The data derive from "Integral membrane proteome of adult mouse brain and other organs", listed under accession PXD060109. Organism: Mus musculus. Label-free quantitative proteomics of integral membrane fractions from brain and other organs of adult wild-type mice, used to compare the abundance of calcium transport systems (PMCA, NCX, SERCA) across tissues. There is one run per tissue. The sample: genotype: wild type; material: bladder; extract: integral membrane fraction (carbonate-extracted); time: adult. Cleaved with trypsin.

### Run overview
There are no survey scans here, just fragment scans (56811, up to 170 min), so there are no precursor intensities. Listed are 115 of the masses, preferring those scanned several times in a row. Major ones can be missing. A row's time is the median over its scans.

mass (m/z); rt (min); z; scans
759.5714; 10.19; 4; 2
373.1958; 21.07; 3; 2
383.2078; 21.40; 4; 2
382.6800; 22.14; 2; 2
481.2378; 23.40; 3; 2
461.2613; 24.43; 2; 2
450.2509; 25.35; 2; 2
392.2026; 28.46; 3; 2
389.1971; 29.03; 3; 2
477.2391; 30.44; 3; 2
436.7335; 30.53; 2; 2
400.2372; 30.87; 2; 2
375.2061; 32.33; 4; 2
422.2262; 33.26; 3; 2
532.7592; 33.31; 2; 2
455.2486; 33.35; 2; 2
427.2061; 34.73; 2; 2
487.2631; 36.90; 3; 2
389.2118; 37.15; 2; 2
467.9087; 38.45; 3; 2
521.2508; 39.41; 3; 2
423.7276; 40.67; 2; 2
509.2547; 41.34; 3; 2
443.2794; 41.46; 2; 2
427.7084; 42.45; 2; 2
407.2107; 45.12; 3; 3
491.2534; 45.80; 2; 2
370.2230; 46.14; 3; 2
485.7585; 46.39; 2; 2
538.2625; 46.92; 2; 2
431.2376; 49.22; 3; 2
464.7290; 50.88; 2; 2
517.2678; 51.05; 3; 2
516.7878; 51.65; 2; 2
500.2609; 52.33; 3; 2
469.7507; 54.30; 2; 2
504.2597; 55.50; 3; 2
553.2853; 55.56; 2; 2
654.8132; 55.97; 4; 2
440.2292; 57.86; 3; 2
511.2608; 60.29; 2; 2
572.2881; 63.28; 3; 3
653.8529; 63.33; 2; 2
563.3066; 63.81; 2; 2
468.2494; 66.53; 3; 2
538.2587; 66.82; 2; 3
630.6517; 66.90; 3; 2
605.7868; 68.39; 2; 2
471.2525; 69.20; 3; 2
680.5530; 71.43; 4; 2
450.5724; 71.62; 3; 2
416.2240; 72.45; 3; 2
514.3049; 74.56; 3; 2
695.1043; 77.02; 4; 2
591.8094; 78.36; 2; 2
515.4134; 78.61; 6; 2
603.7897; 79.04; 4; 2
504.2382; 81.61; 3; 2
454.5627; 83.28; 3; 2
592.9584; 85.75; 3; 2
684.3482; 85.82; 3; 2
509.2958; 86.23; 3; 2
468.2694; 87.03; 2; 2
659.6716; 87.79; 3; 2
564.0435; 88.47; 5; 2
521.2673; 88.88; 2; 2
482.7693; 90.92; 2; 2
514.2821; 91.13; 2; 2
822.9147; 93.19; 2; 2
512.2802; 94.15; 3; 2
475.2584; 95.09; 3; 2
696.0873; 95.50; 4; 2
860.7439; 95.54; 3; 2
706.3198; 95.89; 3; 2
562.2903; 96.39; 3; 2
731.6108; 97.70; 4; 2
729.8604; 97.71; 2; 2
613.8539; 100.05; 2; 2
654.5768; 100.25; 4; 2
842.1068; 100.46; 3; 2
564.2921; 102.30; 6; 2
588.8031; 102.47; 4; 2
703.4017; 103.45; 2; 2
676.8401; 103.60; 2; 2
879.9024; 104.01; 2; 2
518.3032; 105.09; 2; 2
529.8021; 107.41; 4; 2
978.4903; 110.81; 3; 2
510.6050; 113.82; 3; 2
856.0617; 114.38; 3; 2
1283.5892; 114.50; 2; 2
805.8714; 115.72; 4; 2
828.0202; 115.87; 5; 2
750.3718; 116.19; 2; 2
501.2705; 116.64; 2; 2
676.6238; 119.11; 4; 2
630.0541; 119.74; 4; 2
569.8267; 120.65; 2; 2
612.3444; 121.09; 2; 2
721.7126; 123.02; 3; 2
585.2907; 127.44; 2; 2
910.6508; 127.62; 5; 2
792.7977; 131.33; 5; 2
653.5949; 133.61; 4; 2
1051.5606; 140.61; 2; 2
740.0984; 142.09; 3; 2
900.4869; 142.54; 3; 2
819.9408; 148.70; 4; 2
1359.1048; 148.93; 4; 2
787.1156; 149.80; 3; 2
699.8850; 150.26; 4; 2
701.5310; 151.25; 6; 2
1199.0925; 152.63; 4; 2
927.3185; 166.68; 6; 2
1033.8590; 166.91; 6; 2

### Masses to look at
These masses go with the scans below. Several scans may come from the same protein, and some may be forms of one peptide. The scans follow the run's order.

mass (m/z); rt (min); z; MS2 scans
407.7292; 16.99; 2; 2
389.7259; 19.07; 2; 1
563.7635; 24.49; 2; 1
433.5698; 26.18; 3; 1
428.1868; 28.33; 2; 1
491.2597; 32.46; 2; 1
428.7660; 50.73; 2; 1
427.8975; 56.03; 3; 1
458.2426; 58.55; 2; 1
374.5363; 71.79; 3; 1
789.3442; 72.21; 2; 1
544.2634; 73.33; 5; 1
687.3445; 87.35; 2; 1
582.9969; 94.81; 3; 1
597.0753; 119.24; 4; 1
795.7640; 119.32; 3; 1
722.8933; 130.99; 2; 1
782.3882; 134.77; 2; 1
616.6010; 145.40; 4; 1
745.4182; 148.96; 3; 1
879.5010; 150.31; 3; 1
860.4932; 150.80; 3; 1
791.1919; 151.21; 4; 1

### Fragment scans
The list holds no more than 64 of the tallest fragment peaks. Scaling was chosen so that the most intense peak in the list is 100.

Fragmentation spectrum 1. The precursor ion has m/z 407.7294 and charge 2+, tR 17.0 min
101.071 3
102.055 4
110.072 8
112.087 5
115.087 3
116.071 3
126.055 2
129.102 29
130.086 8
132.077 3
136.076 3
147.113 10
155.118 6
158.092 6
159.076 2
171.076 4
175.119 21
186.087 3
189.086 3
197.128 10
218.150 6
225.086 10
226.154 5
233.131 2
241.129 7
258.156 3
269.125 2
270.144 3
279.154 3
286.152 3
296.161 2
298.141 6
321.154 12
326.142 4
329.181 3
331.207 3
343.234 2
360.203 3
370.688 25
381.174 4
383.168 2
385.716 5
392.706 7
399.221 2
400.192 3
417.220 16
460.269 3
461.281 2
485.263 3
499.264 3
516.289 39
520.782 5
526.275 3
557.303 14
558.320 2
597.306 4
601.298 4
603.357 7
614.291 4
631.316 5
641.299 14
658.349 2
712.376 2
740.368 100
Possible identities: no reliable match

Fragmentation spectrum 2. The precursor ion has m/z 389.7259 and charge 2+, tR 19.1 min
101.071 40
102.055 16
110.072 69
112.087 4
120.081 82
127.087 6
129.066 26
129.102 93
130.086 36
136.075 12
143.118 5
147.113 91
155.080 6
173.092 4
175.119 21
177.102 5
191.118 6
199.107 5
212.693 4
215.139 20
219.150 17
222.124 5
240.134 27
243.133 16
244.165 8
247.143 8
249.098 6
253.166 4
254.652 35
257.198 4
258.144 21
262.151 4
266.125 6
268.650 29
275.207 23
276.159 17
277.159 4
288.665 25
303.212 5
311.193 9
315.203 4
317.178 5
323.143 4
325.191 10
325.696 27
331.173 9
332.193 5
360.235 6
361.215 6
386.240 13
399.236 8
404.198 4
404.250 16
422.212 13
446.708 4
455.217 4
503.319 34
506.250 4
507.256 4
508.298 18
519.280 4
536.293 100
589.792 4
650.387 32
Possible identities:
#1 GAFVEKK: 0.99
Peak annotations:
101.071 → a2
102.055 → Imm-E
120.081 → Imm-F
129.066 → b2
129.102 → y1-H2O
130.086 → y1-NH3
147.113 → y1
257.198 → y2-H2O
275.207 → y2
325.696 → y5++
361.215 → y6++
386.240 → y3-H2O
404.250 → y3
503.319 → y4
650.387 → y5

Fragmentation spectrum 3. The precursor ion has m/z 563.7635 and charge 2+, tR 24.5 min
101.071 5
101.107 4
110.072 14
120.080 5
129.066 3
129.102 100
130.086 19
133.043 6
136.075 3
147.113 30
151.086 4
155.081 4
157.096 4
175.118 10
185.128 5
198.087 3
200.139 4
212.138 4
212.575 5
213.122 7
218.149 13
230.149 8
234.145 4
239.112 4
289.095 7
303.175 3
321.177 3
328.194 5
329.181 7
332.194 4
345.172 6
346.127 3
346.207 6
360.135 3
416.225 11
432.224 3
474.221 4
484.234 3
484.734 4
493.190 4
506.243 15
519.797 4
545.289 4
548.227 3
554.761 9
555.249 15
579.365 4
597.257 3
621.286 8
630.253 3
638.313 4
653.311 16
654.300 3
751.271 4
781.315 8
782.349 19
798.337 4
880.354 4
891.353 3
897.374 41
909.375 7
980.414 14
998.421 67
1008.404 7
Possible identities:
#1 KTDEFC(cam)QAK: 0.99
Peak annotations:
101.071 → Imm-Q
101.107 → a1
120.080 → Imm-F
129.102 → y1-H2O
130.086 → y1-NH3
133.043 → Imm-C(cam)
147.113 → y1
200.139 → y2-H2O
212.138 → b2-H2O
213.122 → b2-NH3
218.149 → y2
230.149 → b2
289.095 → internal C(cam)Q
328.194 → y3-H2O
329.181 → y3-NH3
345.172 → b3
346.207 → y3
360.135 → internal C(cam)QA
474.221 → b4
493.190 → internal TDEF
506.243 → y4
554.761 → precursor-H2O++
555.249 → precursor-NH3++
621.286 → b5
653.311 → y5
781.315 → b6
782.349 → y6
880.354 → y7-NH3
891.353 → b7-H2O
897.374 → y7
909.375 → b7
980.414 → b8
998.421 → y8

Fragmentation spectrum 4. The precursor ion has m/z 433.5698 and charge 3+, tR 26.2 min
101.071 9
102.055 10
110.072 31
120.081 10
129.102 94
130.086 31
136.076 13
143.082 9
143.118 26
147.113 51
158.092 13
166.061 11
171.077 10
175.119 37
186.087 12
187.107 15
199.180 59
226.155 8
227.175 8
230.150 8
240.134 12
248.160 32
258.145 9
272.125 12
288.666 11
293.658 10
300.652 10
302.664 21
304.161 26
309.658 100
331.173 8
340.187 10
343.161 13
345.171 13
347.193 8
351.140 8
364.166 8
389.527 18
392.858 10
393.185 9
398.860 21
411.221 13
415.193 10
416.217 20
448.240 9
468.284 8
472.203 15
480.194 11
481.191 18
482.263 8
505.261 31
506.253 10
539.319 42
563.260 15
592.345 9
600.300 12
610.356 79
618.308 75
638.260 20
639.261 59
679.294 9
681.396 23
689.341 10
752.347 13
Possible identities:
#1 KPLEAAAP(ox)GTAEK: 0.90
Peak annotations:
102.055 → Imm-E
129.102 → y1-H2O
130.086 → y1-NH3
143.082 → internal AA
147.113 → y1
171.077 → internal P(ox)G
226.155 → b2
258.145 → y2-H2O
272.125 → internal EAA
300.652 → y6-H2O++
309.658 → y6++
340.187 → internal PLE
343.161 → internal EAAA
347.193 → y3
411.221 → internal PLEA
416.217 → y9++
448.240 → y4
468.284 → b4
472.203 → internal P(ox)GTAE
482.263 → internal PLEAA
505.261 → y5
539.319 → b5
592.345 → b6-H2O
600.300 → y6-H2O
610.356 → b6
618.308 → y6
681.396 → b7
689.341 → y7

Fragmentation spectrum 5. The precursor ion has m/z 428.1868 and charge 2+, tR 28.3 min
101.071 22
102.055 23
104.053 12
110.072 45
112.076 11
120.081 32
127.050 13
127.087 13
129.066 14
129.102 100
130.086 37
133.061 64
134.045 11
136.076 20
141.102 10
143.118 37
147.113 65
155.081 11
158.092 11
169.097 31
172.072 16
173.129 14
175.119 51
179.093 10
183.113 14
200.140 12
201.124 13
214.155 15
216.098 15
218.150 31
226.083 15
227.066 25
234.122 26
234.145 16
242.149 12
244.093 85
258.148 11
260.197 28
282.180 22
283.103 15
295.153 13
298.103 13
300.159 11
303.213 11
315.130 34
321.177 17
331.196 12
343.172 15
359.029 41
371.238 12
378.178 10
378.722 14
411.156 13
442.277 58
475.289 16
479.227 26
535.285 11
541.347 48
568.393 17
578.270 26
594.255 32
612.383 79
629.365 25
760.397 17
Possible identities:
#1 NFDTC(cam)AK: 0.98
Peak annotations:
120.081 → Imm-F
129.102 → y1-H2O
130.086 → y1-NH3
147.113 → y1
200.140 → y2-H2O
201.124 → y2-NH3
218.150 → y2
234.122 → a2
378.178 → y3
479.227 → y4
594.255 → y5

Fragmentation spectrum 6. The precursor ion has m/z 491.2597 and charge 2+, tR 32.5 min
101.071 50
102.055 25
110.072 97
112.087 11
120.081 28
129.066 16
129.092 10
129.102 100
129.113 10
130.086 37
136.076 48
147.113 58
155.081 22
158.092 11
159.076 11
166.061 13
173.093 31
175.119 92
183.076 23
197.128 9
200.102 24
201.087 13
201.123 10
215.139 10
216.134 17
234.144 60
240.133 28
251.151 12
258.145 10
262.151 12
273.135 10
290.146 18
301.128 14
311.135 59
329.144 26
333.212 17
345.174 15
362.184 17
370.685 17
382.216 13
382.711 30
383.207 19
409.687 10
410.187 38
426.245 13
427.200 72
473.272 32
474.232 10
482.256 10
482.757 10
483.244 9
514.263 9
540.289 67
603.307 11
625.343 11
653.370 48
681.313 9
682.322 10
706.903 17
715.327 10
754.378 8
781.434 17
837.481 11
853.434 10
Possible identities:
#1 EAQLIHDR: 0.99
Peak annotations:
101.071 → Imm-Q
102.055 → a1
110.072 → Imm-H
112.087 → Imm-R-NH3
129.113 → Imm-R
158.092 → y1-NH3
173.093 → a2
175.119 → y1
183.076 → b2-H2O
200.102 → internal AQ
201.087 → b2
251.151 → internal IH
290.146 → y2
311.135 → b3-H2O
329.144 → b3
382.216 → y6-H2O++
382.711 → y6-NH3++
427.200 → y3
482.256 → precursor-H2O++
482.757 → precursor-H2O++ M+1
540.289 → y4
653.370 → y5
781.434 → y6

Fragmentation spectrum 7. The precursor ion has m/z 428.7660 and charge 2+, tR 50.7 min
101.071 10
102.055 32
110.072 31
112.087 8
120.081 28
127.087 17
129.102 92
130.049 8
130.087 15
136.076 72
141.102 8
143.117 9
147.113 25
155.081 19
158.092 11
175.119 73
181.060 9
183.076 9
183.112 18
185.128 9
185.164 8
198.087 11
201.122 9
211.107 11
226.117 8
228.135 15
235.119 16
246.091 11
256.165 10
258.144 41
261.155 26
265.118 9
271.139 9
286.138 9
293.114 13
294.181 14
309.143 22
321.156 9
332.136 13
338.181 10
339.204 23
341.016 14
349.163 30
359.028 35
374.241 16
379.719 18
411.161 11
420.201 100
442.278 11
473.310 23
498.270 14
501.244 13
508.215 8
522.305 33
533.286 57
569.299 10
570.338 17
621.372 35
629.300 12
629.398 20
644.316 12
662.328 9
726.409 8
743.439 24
Possible identities:
#1 LNGVVLNK: 0.90
Peak annotations:
129.102 → y1-H2O
130.087 → y1-NH3
147.113 → y1
211.107 → b2-NH3
228.135 → b2
261.155 → y2
374.241 → y3
473.310 → y4
629.398 → y6
726.409 → y7-NH3
743.439 → y7

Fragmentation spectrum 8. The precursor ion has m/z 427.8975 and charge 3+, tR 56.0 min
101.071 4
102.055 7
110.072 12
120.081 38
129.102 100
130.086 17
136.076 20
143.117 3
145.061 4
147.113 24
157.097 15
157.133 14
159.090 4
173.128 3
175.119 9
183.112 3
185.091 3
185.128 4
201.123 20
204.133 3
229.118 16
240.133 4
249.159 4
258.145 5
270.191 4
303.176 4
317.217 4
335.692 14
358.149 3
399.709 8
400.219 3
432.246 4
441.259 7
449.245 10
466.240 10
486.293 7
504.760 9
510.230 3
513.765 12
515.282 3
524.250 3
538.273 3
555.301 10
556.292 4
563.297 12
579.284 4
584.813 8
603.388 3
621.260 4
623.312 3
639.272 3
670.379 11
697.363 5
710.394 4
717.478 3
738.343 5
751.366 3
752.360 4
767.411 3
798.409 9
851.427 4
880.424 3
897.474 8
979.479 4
Possible identities:
#1 GVVEVTH(cam)DLQK: 0.50
#2 GVVEVTHD(cam)LQK: 0.20
The site of the modification is ambiguous.
Peak annotations for the leading candidate:
101.071 → Imm-Q
102.055 → Imm-E
110.072 → Imm-H
129.102 → a2
130.086 → y1-NH3
147.113 → y1
157.097 → b2
173.128 → internal VT-CO
183.112 → internal VT-H2O
201.123 → internal VT
229.118 → internal VE
258.145 → y2-NH3
399.709 → y6++
449.245 → y7++
504.760 → y8-H2O++
510.230 → internal VTH(cam)D
513.765 → y8++
524.250 → internal EVTH(cam)
563.297 → y9++
697.363 → y5
798.409 → y6
897.474 → y7

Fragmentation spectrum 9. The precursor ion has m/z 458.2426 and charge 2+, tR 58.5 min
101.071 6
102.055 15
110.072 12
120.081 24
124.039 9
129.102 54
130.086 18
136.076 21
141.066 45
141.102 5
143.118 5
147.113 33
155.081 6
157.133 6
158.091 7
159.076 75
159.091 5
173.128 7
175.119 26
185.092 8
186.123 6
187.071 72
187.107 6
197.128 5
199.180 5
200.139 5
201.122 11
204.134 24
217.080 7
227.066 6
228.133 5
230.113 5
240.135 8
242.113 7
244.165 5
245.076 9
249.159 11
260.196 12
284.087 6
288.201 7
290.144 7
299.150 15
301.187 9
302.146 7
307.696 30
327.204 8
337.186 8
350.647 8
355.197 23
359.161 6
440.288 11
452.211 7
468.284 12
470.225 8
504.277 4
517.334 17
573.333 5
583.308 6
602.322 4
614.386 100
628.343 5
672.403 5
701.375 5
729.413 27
Possible identities:
#1 GEDPGSLIK: 0.99
Peak annotations:
102.055 → Imm-E
129.102 → y1-H2O
130.086 → y1-NH3
147.113 → y1
155.081 → internal PG
159.076 → a2
173.128 → internal SL-CO
187.071 → b2
201.122 → internal SL
217.080 → internal ED-CO
227.066 → internal ED-H2O
242.113 → internal PGS
245.076 → internal ED
260.196 → y2
284.087 → b3-H2O
307.696 → y6++
355.197 → internal PGSL
468.284 → internal PGSLI
517.334 → y5
614.386 → y6
729.413 → y7

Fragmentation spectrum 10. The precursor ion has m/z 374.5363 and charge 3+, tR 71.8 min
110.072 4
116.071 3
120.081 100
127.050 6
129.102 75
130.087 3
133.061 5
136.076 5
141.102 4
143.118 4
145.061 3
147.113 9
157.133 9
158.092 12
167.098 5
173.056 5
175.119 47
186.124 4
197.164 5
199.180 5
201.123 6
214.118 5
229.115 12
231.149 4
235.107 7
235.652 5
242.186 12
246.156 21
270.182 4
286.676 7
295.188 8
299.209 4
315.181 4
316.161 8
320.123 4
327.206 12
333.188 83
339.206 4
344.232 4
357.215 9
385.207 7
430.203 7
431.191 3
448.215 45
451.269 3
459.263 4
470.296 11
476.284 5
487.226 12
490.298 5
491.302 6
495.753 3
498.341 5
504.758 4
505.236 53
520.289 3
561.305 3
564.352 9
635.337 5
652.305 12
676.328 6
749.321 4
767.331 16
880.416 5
Possible identities:
#1 LKIDFGDSAR: 0.99
Peak annotations:
120.081 → Imm-F
145.061 → internal GD-CO
158.092 → y1-NH3
167.098 → y3++
173.056 → internal GD
175.119 → y1
235.652 → b4++
242.186 → b2
246.156 → y2
315.181 → y3-H2O
316.161 → y3-NH3
320.123 → internal DFG
333.188 → y3
357.215 → internal KID
430.203 → y4-H2O
431.191 → y4-NH3
448.215 → y4
470.296 → b4
487.226 → y5-H2O
495.753 → y9-H2O++
504.758 → y9++
505.236 → y5
652.305 → y6
749.321 → y7-H2O
767.331 → y7
880.416 → y8

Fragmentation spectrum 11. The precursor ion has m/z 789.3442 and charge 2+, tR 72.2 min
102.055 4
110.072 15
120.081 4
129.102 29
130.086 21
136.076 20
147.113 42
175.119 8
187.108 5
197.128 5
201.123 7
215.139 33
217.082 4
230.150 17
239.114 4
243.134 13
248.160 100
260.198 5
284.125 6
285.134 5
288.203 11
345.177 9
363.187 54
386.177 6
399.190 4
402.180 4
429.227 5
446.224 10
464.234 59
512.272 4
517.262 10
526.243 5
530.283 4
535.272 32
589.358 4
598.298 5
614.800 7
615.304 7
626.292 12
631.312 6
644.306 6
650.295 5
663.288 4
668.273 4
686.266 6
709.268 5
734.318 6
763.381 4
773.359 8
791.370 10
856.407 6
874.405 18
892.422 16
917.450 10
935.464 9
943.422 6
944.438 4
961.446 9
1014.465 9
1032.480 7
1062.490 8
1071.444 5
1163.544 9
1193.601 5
Possible identities:
#1 EIYTHFTC(triox)ATDTK: 0.90
Peak annotations:
102.055 → a1
110.072 → Imm-H
120.081 → Imm-F
129.102 → y1-H2O
130.086 → y1-NH3
136.076 → Imm-Y
147.113 → y1
215.139 → a2
217.082 → internal TD
230.150 → y2-H2O
239.114 → internal TH
243.134 → b2
248.160 → y2
285.134 → internal HF
345.177 → y3-H2O
363.187 → y3
402.180 → internal YTH
446.224 → y4-H2O
464.234 → y4
517.262 → y5-H2O
535.272 → y5
626.292 → b5-H2O
644.306 → b5
668.273 → y11++
686.266 → y6
763.381 → a6
773.359 → b6-H2O
791.370 → b6
874.405 → b7-H2O
892.422 → b7
1071.444 → y9

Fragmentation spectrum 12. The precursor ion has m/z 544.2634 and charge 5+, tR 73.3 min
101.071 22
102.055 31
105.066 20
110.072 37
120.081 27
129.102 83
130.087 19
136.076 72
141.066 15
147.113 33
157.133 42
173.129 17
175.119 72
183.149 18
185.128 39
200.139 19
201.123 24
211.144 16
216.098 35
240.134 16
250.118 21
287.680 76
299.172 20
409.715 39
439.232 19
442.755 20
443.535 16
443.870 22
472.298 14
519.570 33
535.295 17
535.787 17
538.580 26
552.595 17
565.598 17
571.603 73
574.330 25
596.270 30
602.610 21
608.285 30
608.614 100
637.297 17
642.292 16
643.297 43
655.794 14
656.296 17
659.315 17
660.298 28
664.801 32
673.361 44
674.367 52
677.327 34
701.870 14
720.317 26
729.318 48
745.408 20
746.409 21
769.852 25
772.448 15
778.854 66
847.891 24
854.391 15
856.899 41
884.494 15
Possible identities:
#1 LANYTNLSQGVVEHEEDEDSRRR: 0.99
Peak annotations:
101.071 → Imm-Q
102.055 → Imm-E
110.072 → Imm-H
136.076 → Imm-Y
157.133 → a2
173.129 → internal LS-CO
175.119 → y1
185.128 → b2
201.123 → internal LS
216.098 → internal TN
287.680 → y4++
299.172 → b3
409.715 → y6++
443.535 → y10+++
443.870 → y10+++ M+1
519.570 → y12+++
552.595 → y13+++
571.603 → y14+++
596.270 → y9++
643.297 → y16+++
655.794 → y10-H2O++
656.296 → y10-H2O++ M+1
659.315 → b6-H2O
660.298 → b6-NH3
664.801 → y10++
677.327 → b6
720.317 → y11-H2O++
729.318 → y11++
769.852 → y12-H2O++
778.854 → y12++
847.891 → y14-H2O++
856.899 → y14++

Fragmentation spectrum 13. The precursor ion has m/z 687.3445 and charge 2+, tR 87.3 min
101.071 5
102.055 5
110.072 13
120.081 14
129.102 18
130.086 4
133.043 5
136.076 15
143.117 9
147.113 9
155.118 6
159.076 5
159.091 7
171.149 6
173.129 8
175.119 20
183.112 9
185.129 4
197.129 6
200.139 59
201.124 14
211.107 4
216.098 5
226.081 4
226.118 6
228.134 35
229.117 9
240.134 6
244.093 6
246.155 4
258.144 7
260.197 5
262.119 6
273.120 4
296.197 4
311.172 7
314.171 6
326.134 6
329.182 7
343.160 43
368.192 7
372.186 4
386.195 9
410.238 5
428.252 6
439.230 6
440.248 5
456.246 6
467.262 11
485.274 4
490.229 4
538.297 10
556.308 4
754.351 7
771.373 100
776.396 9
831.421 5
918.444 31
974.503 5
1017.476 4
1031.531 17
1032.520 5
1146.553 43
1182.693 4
Possible identities:
#1 NIDLFPQNQER: 0.99
Peak annotations:
101.071 → Imm-Q
102.055 → Imm-E
120.081 → Imm-F
175.119 → y1
200.139 → a2
201.124 → internal ID-CO
211.107 → b2-NH3
226.118 → internal PQ
228.134 → b2
229.117 → internal ID
326.134 → b3-NH3
343.160 → b3
386.195 → y6++
428.252 → a4
456.246 → b4
754.351 → y6-NH3
771.373 → y6
918.444 → y7
1031.531 → y8
1146.553 → y9

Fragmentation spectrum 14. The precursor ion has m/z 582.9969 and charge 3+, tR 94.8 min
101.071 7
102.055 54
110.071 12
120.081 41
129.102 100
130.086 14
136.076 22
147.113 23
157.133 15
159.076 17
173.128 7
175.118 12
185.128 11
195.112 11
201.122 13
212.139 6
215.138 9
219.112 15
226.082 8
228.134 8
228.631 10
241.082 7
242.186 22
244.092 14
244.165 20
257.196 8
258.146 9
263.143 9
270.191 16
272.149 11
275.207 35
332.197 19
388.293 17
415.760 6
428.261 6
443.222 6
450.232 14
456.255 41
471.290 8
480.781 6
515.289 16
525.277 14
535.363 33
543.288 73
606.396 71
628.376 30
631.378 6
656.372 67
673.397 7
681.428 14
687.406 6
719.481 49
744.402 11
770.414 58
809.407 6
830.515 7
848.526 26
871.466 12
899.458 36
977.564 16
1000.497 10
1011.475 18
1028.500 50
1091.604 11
Possible identities: no peptide assigned

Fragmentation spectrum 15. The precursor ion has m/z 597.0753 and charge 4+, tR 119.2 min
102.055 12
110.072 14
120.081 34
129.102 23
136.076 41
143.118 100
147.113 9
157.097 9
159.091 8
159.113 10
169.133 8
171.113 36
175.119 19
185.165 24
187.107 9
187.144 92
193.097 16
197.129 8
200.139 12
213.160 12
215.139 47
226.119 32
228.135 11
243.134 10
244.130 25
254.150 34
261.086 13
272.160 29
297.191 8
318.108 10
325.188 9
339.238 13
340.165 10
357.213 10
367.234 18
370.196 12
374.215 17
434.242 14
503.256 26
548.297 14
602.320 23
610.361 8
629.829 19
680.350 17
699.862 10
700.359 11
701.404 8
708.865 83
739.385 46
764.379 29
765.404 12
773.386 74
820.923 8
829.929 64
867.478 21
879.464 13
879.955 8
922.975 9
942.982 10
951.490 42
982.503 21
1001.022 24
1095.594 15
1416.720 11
Possible identities:
#1 GLTIVGSVLEGTYLDKHVEAQR: 0.99
Peak annotations:
102.055 → Imm-E
110.072 → Imm-H
129.102 → internal VG-CO
136.076 → Imm-Y
143.118 → a2
157.097 → internal VG
159.113 → internal SV-CO
171.113 → b2
175.119 → y1
185.165 → internal IV-CO
187.107 → internal SV
187.144 → internal LT-CO
197.129 → internal LT-H2O
213.160 → internal IV
215.139 → internal LT
243.134 → internal LE
244.130 → internal DK
254.150 → b3-H2O
272.160 → b3
357.213 → internal LDK
367.234 → b4-H2O
370.196 → y6++
374.215 → y3
434.242 → y7++
503.256 → y4
548.297 → y9++
602.320 → y5
610.361 → b7-H2O
629.829 → y10++
680.350 → y11++
699.862 → y12-H2O++
700.359 → y12-H2O++ M+1
708.865 → y12++
739.385 → y6
764.379 → y13-H2O++
773.386 → y13++
820.923 → y14-H2O++
829.929 → y14++
867.478 → y7
879.464 → y15++
922.975 → y16++
942.982 → y17-NH3++
951.490 → y17++
982.503 → y8
1001.022 → y18++
1095.594 → y9
1416.720 → y12

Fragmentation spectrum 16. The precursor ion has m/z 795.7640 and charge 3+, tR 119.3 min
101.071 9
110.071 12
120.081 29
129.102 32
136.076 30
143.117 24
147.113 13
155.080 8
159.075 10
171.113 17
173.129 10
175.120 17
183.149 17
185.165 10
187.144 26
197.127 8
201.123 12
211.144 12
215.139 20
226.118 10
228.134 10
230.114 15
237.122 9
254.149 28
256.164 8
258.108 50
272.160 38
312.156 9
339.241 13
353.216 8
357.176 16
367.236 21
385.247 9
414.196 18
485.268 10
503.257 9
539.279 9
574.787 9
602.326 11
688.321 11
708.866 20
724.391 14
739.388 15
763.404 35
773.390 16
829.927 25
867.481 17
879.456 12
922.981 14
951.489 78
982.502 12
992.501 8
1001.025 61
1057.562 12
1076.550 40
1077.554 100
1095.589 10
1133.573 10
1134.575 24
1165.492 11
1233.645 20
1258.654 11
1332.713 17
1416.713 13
The same neutral mass as scan 15, at another charge and at about the same time. Recurring here: scan 15's y12, y12++, y13++, y14++, y15++, y16++, y17++ and y18++.
Possible identities:
#1 GLTIVGSVLEGTYLDKHVEAQR: 0.99
Peak annotations:
101.071 → Imm-Q
110.071 → Imm-H
136.076 → Imm-Y
143.117 → a2
159.075 → internal GT
171.113 → b2
175.120 → y1
187.144 → internal LT-CO
197.127 → internal LT-H2O
215.139 → internal LT
254.149 → b3-H2O
272.160 → b3
367.236 → b4-H2O
385.247 → b4
503.257 → y4
602.326 → y5
708.866 → y12++
739.388 → y6
773.390 → y13++
829.927 → y14++
867.481 → y7
879.456 → y15++
922.981 → y16++
951.489 → y17++
982.502 → y8
992.501 → y18-NH3++
1001.025 → y18++
1057.562 → y19++
1095.589 → y9
1258.654 → y10
1416.713 → y12

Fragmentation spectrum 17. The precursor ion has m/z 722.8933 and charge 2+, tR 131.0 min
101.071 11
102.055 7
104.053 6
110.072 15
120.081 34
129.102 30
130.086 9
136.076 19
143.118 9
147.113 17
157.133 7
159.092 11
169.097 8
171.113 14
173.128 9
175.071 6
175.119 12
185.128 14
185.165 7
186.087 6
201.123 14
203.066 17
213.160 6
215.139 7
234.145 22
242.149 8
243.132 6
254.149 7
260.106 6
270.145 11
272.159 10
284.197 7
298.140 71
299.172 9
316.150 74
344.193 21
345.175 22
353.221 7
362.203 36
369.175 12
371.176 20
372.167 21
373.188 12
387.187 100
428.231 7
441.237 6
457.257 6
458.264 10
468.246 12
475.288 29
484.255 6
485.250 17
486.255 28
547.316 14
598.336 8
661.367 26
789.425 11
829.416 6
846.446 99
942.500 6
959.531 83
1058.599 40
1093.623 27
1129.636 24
Possible identities:
#1 DSLAVLGQWIQSK: 0.99
Peak annotations:
101.071 → Imm-Q
129.102 → y1-H2O
130.086 → y1-NH3
143.118 → internal AV-CO
147.113 → y1
157.133 → internal LA-CO
159.092 → Imm-W
171.113 → internal AV
173.128 → internal SL-CO
175.071 → a2
185.128 → internal LA
185.165 → internal VL-CO
186.087 → internal GQ
201.123 → internal SL
203.066 → b2
213.160 → internal VL
234.145 → y2
242.149 → internal IQ
254.149 → internal SLA-H2O
272.159 → internal SLA
284.197 → internal LAV
298.140 → b3-H2O
299.172 → internal LGQ
316.150 → b3
344.193 → y3-H2O
345.175 → y3-NH3
362.203 → y3
369.175 → b4-H2O
372.167 → internal GQW
387.187 → b4
428.231 → internal QWI
458.264 → y4-NH3
468.246 → b5-H2O
475.288 → y4
485.250 → internal LGQW
486.255 → b5
661.367 → y5
789.425 → y6
829.416 → y7-NH3
846.446 → y7
942.500 → y8-NH3
959.531 → y8
1058.599 → y9
1129.636 → y10

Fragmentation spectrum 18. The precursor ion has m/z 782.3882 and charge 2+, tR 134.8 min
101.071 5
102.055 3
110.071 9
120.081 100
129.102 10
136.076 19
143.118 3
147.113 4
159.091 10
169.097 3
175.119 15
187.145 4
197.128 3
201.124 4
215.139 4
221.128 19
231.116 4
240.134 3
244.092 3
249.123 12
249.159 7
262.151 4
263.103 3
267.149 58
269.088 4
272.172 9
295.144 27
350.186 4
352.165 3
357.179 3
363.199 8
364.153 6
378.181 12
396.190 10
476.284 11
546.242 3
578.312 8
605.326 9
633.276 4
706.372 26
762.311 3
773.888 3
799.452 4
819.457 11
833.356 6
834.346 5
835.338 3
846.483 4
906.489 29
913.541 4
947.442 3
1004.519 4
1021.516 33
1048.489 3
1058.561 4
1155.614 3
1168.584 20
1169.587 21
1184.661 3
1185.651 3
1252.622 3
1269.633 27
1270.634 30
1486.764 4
Possible identities:
#1 FFTFDSLTELTSR: 0.99
Peak annotations:
102.055 → Imm-E
120.081 → Imm-F
175.119 → y1
187.145 → internal LT-CO
197.128 → internal LT-H2O
201.124 → internal SL
215.139 → internal LT
221.128 → internal FT-CO
249.123 → internal FT
262.151 → y2
263.103 → internal FD
267.149 → a2
295.144 → b2
363.199 → y3
364.153 → internal TFD
378.181 → b3-H2O
396.190 → b3
476.284 → y4
605.326 → y5
706.372 → y6
819.457 → y7
906.489 → y8
1021.516 → y9
1168.584 → y10
1169.587 → y10 M+1
1269.633 → y11
1270.634 → y11 M+1

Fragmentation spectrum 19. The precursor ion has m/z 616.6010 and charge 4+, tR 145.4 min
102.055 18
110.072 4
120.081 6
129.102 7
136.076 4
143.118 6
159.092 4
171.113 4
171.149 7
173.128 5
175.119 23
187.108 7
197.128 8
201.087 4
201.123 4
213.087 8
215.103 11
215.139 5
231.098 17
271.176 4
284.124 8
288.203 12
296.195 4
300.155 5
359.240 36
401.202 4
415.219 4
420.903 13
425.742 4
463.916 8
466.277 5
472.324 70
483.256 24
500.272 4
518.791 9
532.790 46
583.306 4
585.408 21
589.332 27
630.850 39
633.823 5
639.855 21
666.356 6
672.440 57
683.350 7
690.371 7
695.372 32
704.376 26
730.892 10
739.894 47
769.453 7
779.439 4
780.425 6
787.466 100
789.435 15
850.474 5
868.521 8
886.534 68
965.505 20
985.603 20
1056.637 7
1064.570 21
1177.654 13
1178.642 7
Possible identities:
#1 TKVHAELADVLTEAVVDSILAIR: 0.99
Peak annotations:
102.055 → Imm-E
110.072 → Imm-H
143.118 → internal AV-CO
171.113 → internal AV
173.128 → internal SI-CO
175.119 → y1
187.108 → internal DV-CO
197.128 → internal LT-H2O
201.087 → internal AE
201.123 → internal SI
213.087 → internal TE-H2O
215.103 → internal DV
215.139 → internal LT
231.098 → internal TE
271.176 → y2-NH3
288.203 → y2
300.155 → internal LAD
359.240 → y3
401.202 → internal TEAV
415.219 → internal LTEA
425.742 → b8++
466.277 → b4
472.324 → y4
483.256 → b9++
532.790 → b10++
585.408 → y5
589.332 → b11++
630.850 → b12-H2O++
639.855 → b12++
666.356 → b6
672.440 → y6
695.372 → b13-H2O++
704.376 → b13++
730.892 → b14-H2O++
739.894 → b14++
769.453 → y7-H2O
779.439 → b7
780.425 → b15-H2O++
787.466 → y7
789.435 → b15++
850.474 → b8
868.521 → y8-H2O
886.534 → y8
965.505 → b9
985.603 → y9
1056.637 → y10
1064.570 → b10
1177.654 → b11

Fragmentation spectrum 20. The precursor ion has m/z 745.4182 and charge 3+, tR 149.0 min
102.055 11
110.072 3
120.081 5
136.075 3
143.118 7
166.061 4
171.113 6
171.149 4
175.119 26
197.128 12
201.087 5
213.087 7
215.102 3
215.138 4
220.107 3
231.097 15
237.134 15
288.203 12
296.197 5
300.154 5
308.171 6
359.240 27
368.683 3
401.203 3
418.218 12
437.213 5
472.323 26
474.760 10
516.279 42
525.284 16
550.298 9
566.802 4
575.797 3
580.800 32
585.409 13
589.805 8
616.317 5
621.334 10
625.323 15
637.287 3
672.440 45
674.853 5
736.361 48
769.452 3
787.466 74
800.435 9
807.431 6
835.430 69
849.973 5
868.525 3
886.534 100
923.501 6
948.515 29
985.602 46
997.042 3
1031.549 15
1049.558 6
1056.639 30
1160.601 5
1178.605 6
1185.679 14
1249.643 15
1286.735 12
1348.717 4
Compared with scan 19, this peptide measures about 229.14 Da lighter. The peaks in common include that scan's y3, y4, y5, y6, y7, y8, y9 and y10. Shifted by that mass: scan 19's b4 to 237.134 (b2 here), b6 to 437.213 (b4 here), b7 to 550.298 (b5 here), b8 to 621.334 (b6 here), b9 to 736.361 (b7 here).
Possible identities:
#1 VHAELADVLTEAVVDSILAIR: 0.99
Peak annotations:
102.055 → Imm-E
110.072 → Imm-H
143.118 → internal AV-CO
171.113 → internal AV
175.119 → y1
197.128 → internal LT-H2O
201.087 → internal AE
213.087 → internal TE-H2O
215.102 → internal DV
215.138 → internal LT
231.097 → internal TE
237.134 → b2
288.203 → y2
300.154 → internal LAD
308.171 → b3
359.240 → y3
368.683 → b7++
401.203 → internal TEAV
418.218 → b8++
437.213 → b4
472.323 → y4
474.760 → b9++
516.279 → b10-H2O++
525.284 → b10++
550.298 → b5
580.800 → b11-H2O++
585.409 → y5
589.805 → b11++
616.317 → b12-H2O++
621.334 → b6
625.323 → b12++
672.440 → y6
674.853 → b13++
736.361 → b7
769.452 → y7-H2O
787.466 → y7
807.431 → a8
835.430 → b8
868.525 → y8-H2O
886.534 → y8
948.515 → b9
985.602 → y9
1031.549 → b10-H2O
1049.558 → b10
1056.639 → y10
1160.601 → b11-H2O
1178.605 → b11
1185.679 → y11
1249.643 → b12
1286.735 → y12
1348.717 → b13

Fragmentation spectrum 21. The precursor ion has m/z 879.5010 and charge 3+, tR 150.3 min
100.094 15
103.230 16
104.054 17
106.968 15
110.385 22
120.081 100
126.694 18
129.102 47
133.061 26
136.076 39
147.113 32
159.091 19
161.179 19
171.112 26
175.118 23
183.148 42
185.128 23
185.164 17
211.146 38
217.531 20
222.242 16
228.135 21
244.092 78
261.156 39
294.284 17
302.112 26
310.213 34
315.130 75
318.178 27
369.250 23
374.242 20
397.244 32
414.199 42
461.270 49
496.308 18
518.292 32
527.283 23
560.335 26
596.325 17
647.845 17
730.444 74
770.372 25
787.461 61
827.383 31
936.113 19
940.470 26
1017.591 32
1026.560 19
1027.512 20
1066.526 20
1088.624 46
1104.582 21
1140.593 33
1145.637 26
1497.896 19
Possible identities:
#1 DQAVE(cam)NILLSPLVVASSLGLVSLGGK: 0.70
Peak annotations:
129.102 → y1-H2O
147.113 → y1
228.135 → internal LGG
244.092 → b2
261.156 → y3
310.213 → internal PLV
315.130 → b3
374.242 → y4
397.244 → internal SPLV
414.199 → b4
461.270 → y5
527.283 → internal E(cam)NIL
560.335 → y6
730.444 → y8
827.383 → b7
940.470 → b8
1017.591 → y11
1088.624 → y12
1140.593 → b10

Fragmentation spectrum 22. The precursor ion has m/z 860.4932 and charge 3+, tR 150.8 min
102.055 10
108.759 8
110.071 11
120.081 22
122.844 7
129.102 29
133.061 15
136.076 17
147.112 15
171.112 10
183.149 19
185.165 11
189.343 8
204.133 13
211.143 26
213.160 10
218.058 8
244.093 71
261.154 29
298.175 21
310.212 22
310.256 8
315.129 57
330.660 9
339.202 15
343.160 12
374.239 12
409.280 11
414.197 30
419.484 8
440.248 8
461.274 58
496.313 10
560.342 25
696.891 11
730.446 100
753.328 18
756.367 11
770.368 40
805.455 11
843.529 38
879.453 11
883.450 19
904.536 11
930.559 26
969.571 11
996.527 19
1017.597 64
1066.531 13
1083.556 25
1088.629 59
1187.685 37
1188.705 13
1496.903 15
Possible identities:
#1 DQAVENILLSPLVVASSLGLVSLGGK: 0.99
Peak annotations:
102.055 → Imm-E
129.102 → y1-H2O
147.112 → y1
171.112 → internal AV
183.149 → internal PL-CO
185.165 → internal LV-CO
204.133 → y2
211.143 → internal PL
213.160 → internal LV
244.093 → b2
261.154 → y3
298.175 → internal LSP
310.212 → internal PLV
315.129 → b3
343.160 → internal VEN
374.239 → y4
409.280 → internal PLVV
414.197 → b4
461.274 → y5
560.342 → y6
730.446 → y8
770.368 → b7
843.529 → y9
883.450 → b8
930.559 → y10
996.527 → b9
1017.597 → y11
1066.531 → b10-NH3
1083.556 → b10
1088.629 → y12
1187.685 → y13
1496.903 → y16

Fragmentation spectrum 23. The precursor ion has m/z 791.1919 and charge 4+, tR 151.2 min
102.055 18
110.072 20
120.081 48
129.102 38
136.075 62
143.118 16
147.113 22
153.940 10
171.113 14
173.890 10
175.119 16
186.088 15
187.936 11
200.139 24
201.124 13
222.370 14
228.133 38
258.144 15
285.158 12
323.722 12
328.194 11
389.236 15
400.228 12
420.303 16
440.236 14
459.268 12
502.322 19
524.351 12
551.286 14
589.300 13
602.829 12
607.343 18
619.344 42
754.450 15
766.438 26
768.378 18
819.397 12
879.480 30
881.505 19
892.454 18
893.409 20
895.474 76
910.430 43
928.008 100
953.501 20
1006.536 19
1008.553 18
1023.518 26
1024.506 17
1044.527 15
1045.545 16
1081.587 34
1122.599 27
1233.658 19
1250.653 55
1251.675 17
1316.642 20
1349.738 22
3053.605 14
Possible identities:
#1 TPLLVLDEAELLPPALLDELHDLLQPQR: 0.90
Peak annotations:
102.055 → Imm-E
110.072 → Imm-H
171.113 → a2
175.119 → y1
400.228 → y3
524.351 → b5
607.343 → internal PPALLD
754.450 → y6
879.480 → y15++
881.505 → b8
928.008 → y16++
1006.536 → y8
1081.587 → b10
Probable second peptide in the scan: INFDVTGYIVGANIETYLLEK (3+, m/z 791.42): y1 147.113, b2 228.133, y3 389.236, y4 502.322, b5 589.300, y6 766.438, y7 895.474, b8 910.430, b9 1023.518, y9 1122.599, y12 1349.738

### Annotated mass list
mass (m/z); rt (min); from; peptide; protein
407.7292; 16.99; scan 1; no label; -
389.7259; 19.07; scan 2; GAFVEKK; Slc12a7
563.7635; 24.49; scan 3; KTDEFC(cam)QAK; Lemd2
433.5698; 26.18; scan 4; KPLEAAAP(ox)GTAEK; Serpinh1
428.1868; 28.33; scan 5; NFDTC(cam)AK; Slc12a7
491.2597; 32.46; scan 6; EAQLIHDR; Slc12a7
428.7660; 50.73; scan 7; LNGVVLNK; Slc12a7
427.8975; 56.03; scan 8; GVVEVTH(cam)DLQK (uncertain); Serpinh1, if the peptide is right
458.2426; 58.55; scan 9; GEDPGSLIK; Tmem205
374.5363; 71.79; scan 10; LKIDFGDSAR; Gnai1
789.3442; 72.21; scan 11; EIYTHFTC(triox)ATDTK; Gnai1 (or a close relative)
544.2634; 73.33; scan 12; LANYTNLSQGVVEHEEDEDSRRR; Slc12a7
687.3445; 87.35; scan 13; NIDLFPQNQER; Slc12a7
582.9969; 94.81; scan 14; no label; -
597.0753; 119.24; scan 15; GLTIVGSVLEGTYLDKHVEAQR; Slc12a7
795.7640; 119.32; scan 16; GLTIVGSVLEGTYLDKHVEAQR; Slc12a7
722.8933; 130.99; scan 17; DSLAVLGQWIQSK; Oma1
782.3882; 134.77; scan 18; FFTFDSLTELTSR; Tor4a
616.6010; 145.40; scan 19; TKVHAELADVLTEAVVDSILAIR; Cct6a
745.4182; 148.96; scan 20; VHAELADVLTEAVVDSILAIR; Cct6a
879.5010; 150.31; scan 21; DQAVE(cam)NILLSPLVVASSLGLVSLGGK (uncertain); Serpinh1, if the peptide is right
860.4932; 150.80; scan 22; DQAVENILLSPLVVASSLGLVSLGGK; Serpinh1
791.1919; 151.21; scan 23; TPLLVLDEAELLPPALLDELHDLLQPQR; Tor4a

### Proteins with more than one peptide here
- Scans 2, 5, 6, 7, 12, 13, 15 and 16: 7 peptides of Solute carrier family 12 member 7 (Slc12a7, Q9WVL3). These scans cover residues 89-111, 319-325, 387-393, 723-744, 830-840, 949-956 and 1023-1030 of its 1083 residues.
- Scans 4 and 22: 2 peptides of Serpin H1 (Serpinh1, P19324). These scans cover residues 22-34 and 60-85 of its 417 residues. Scans 8 and 21 may belong here too.
- Scans 10 and 11: 2 peptides of Guanine nucleotide-binding protein G(i) subunit alpha-1 (Gnai1, B2RSH2). These scans cover residues 91-100 and 318-330 of its 354 residues. 1 of the peptides could also come from a close relative.
- Scans 18 and 23: 2 peptides of Torsin-4A (Tor4a, Q8BH02). These scans cover residues 71-83 and 255-282 of its 426 residues.
- Scans 19 and 20: 2 peptides of T-complex protein 1 subunit zeta (Cct6a, P80317). These scans cover residues 158-180 of its 531 residues.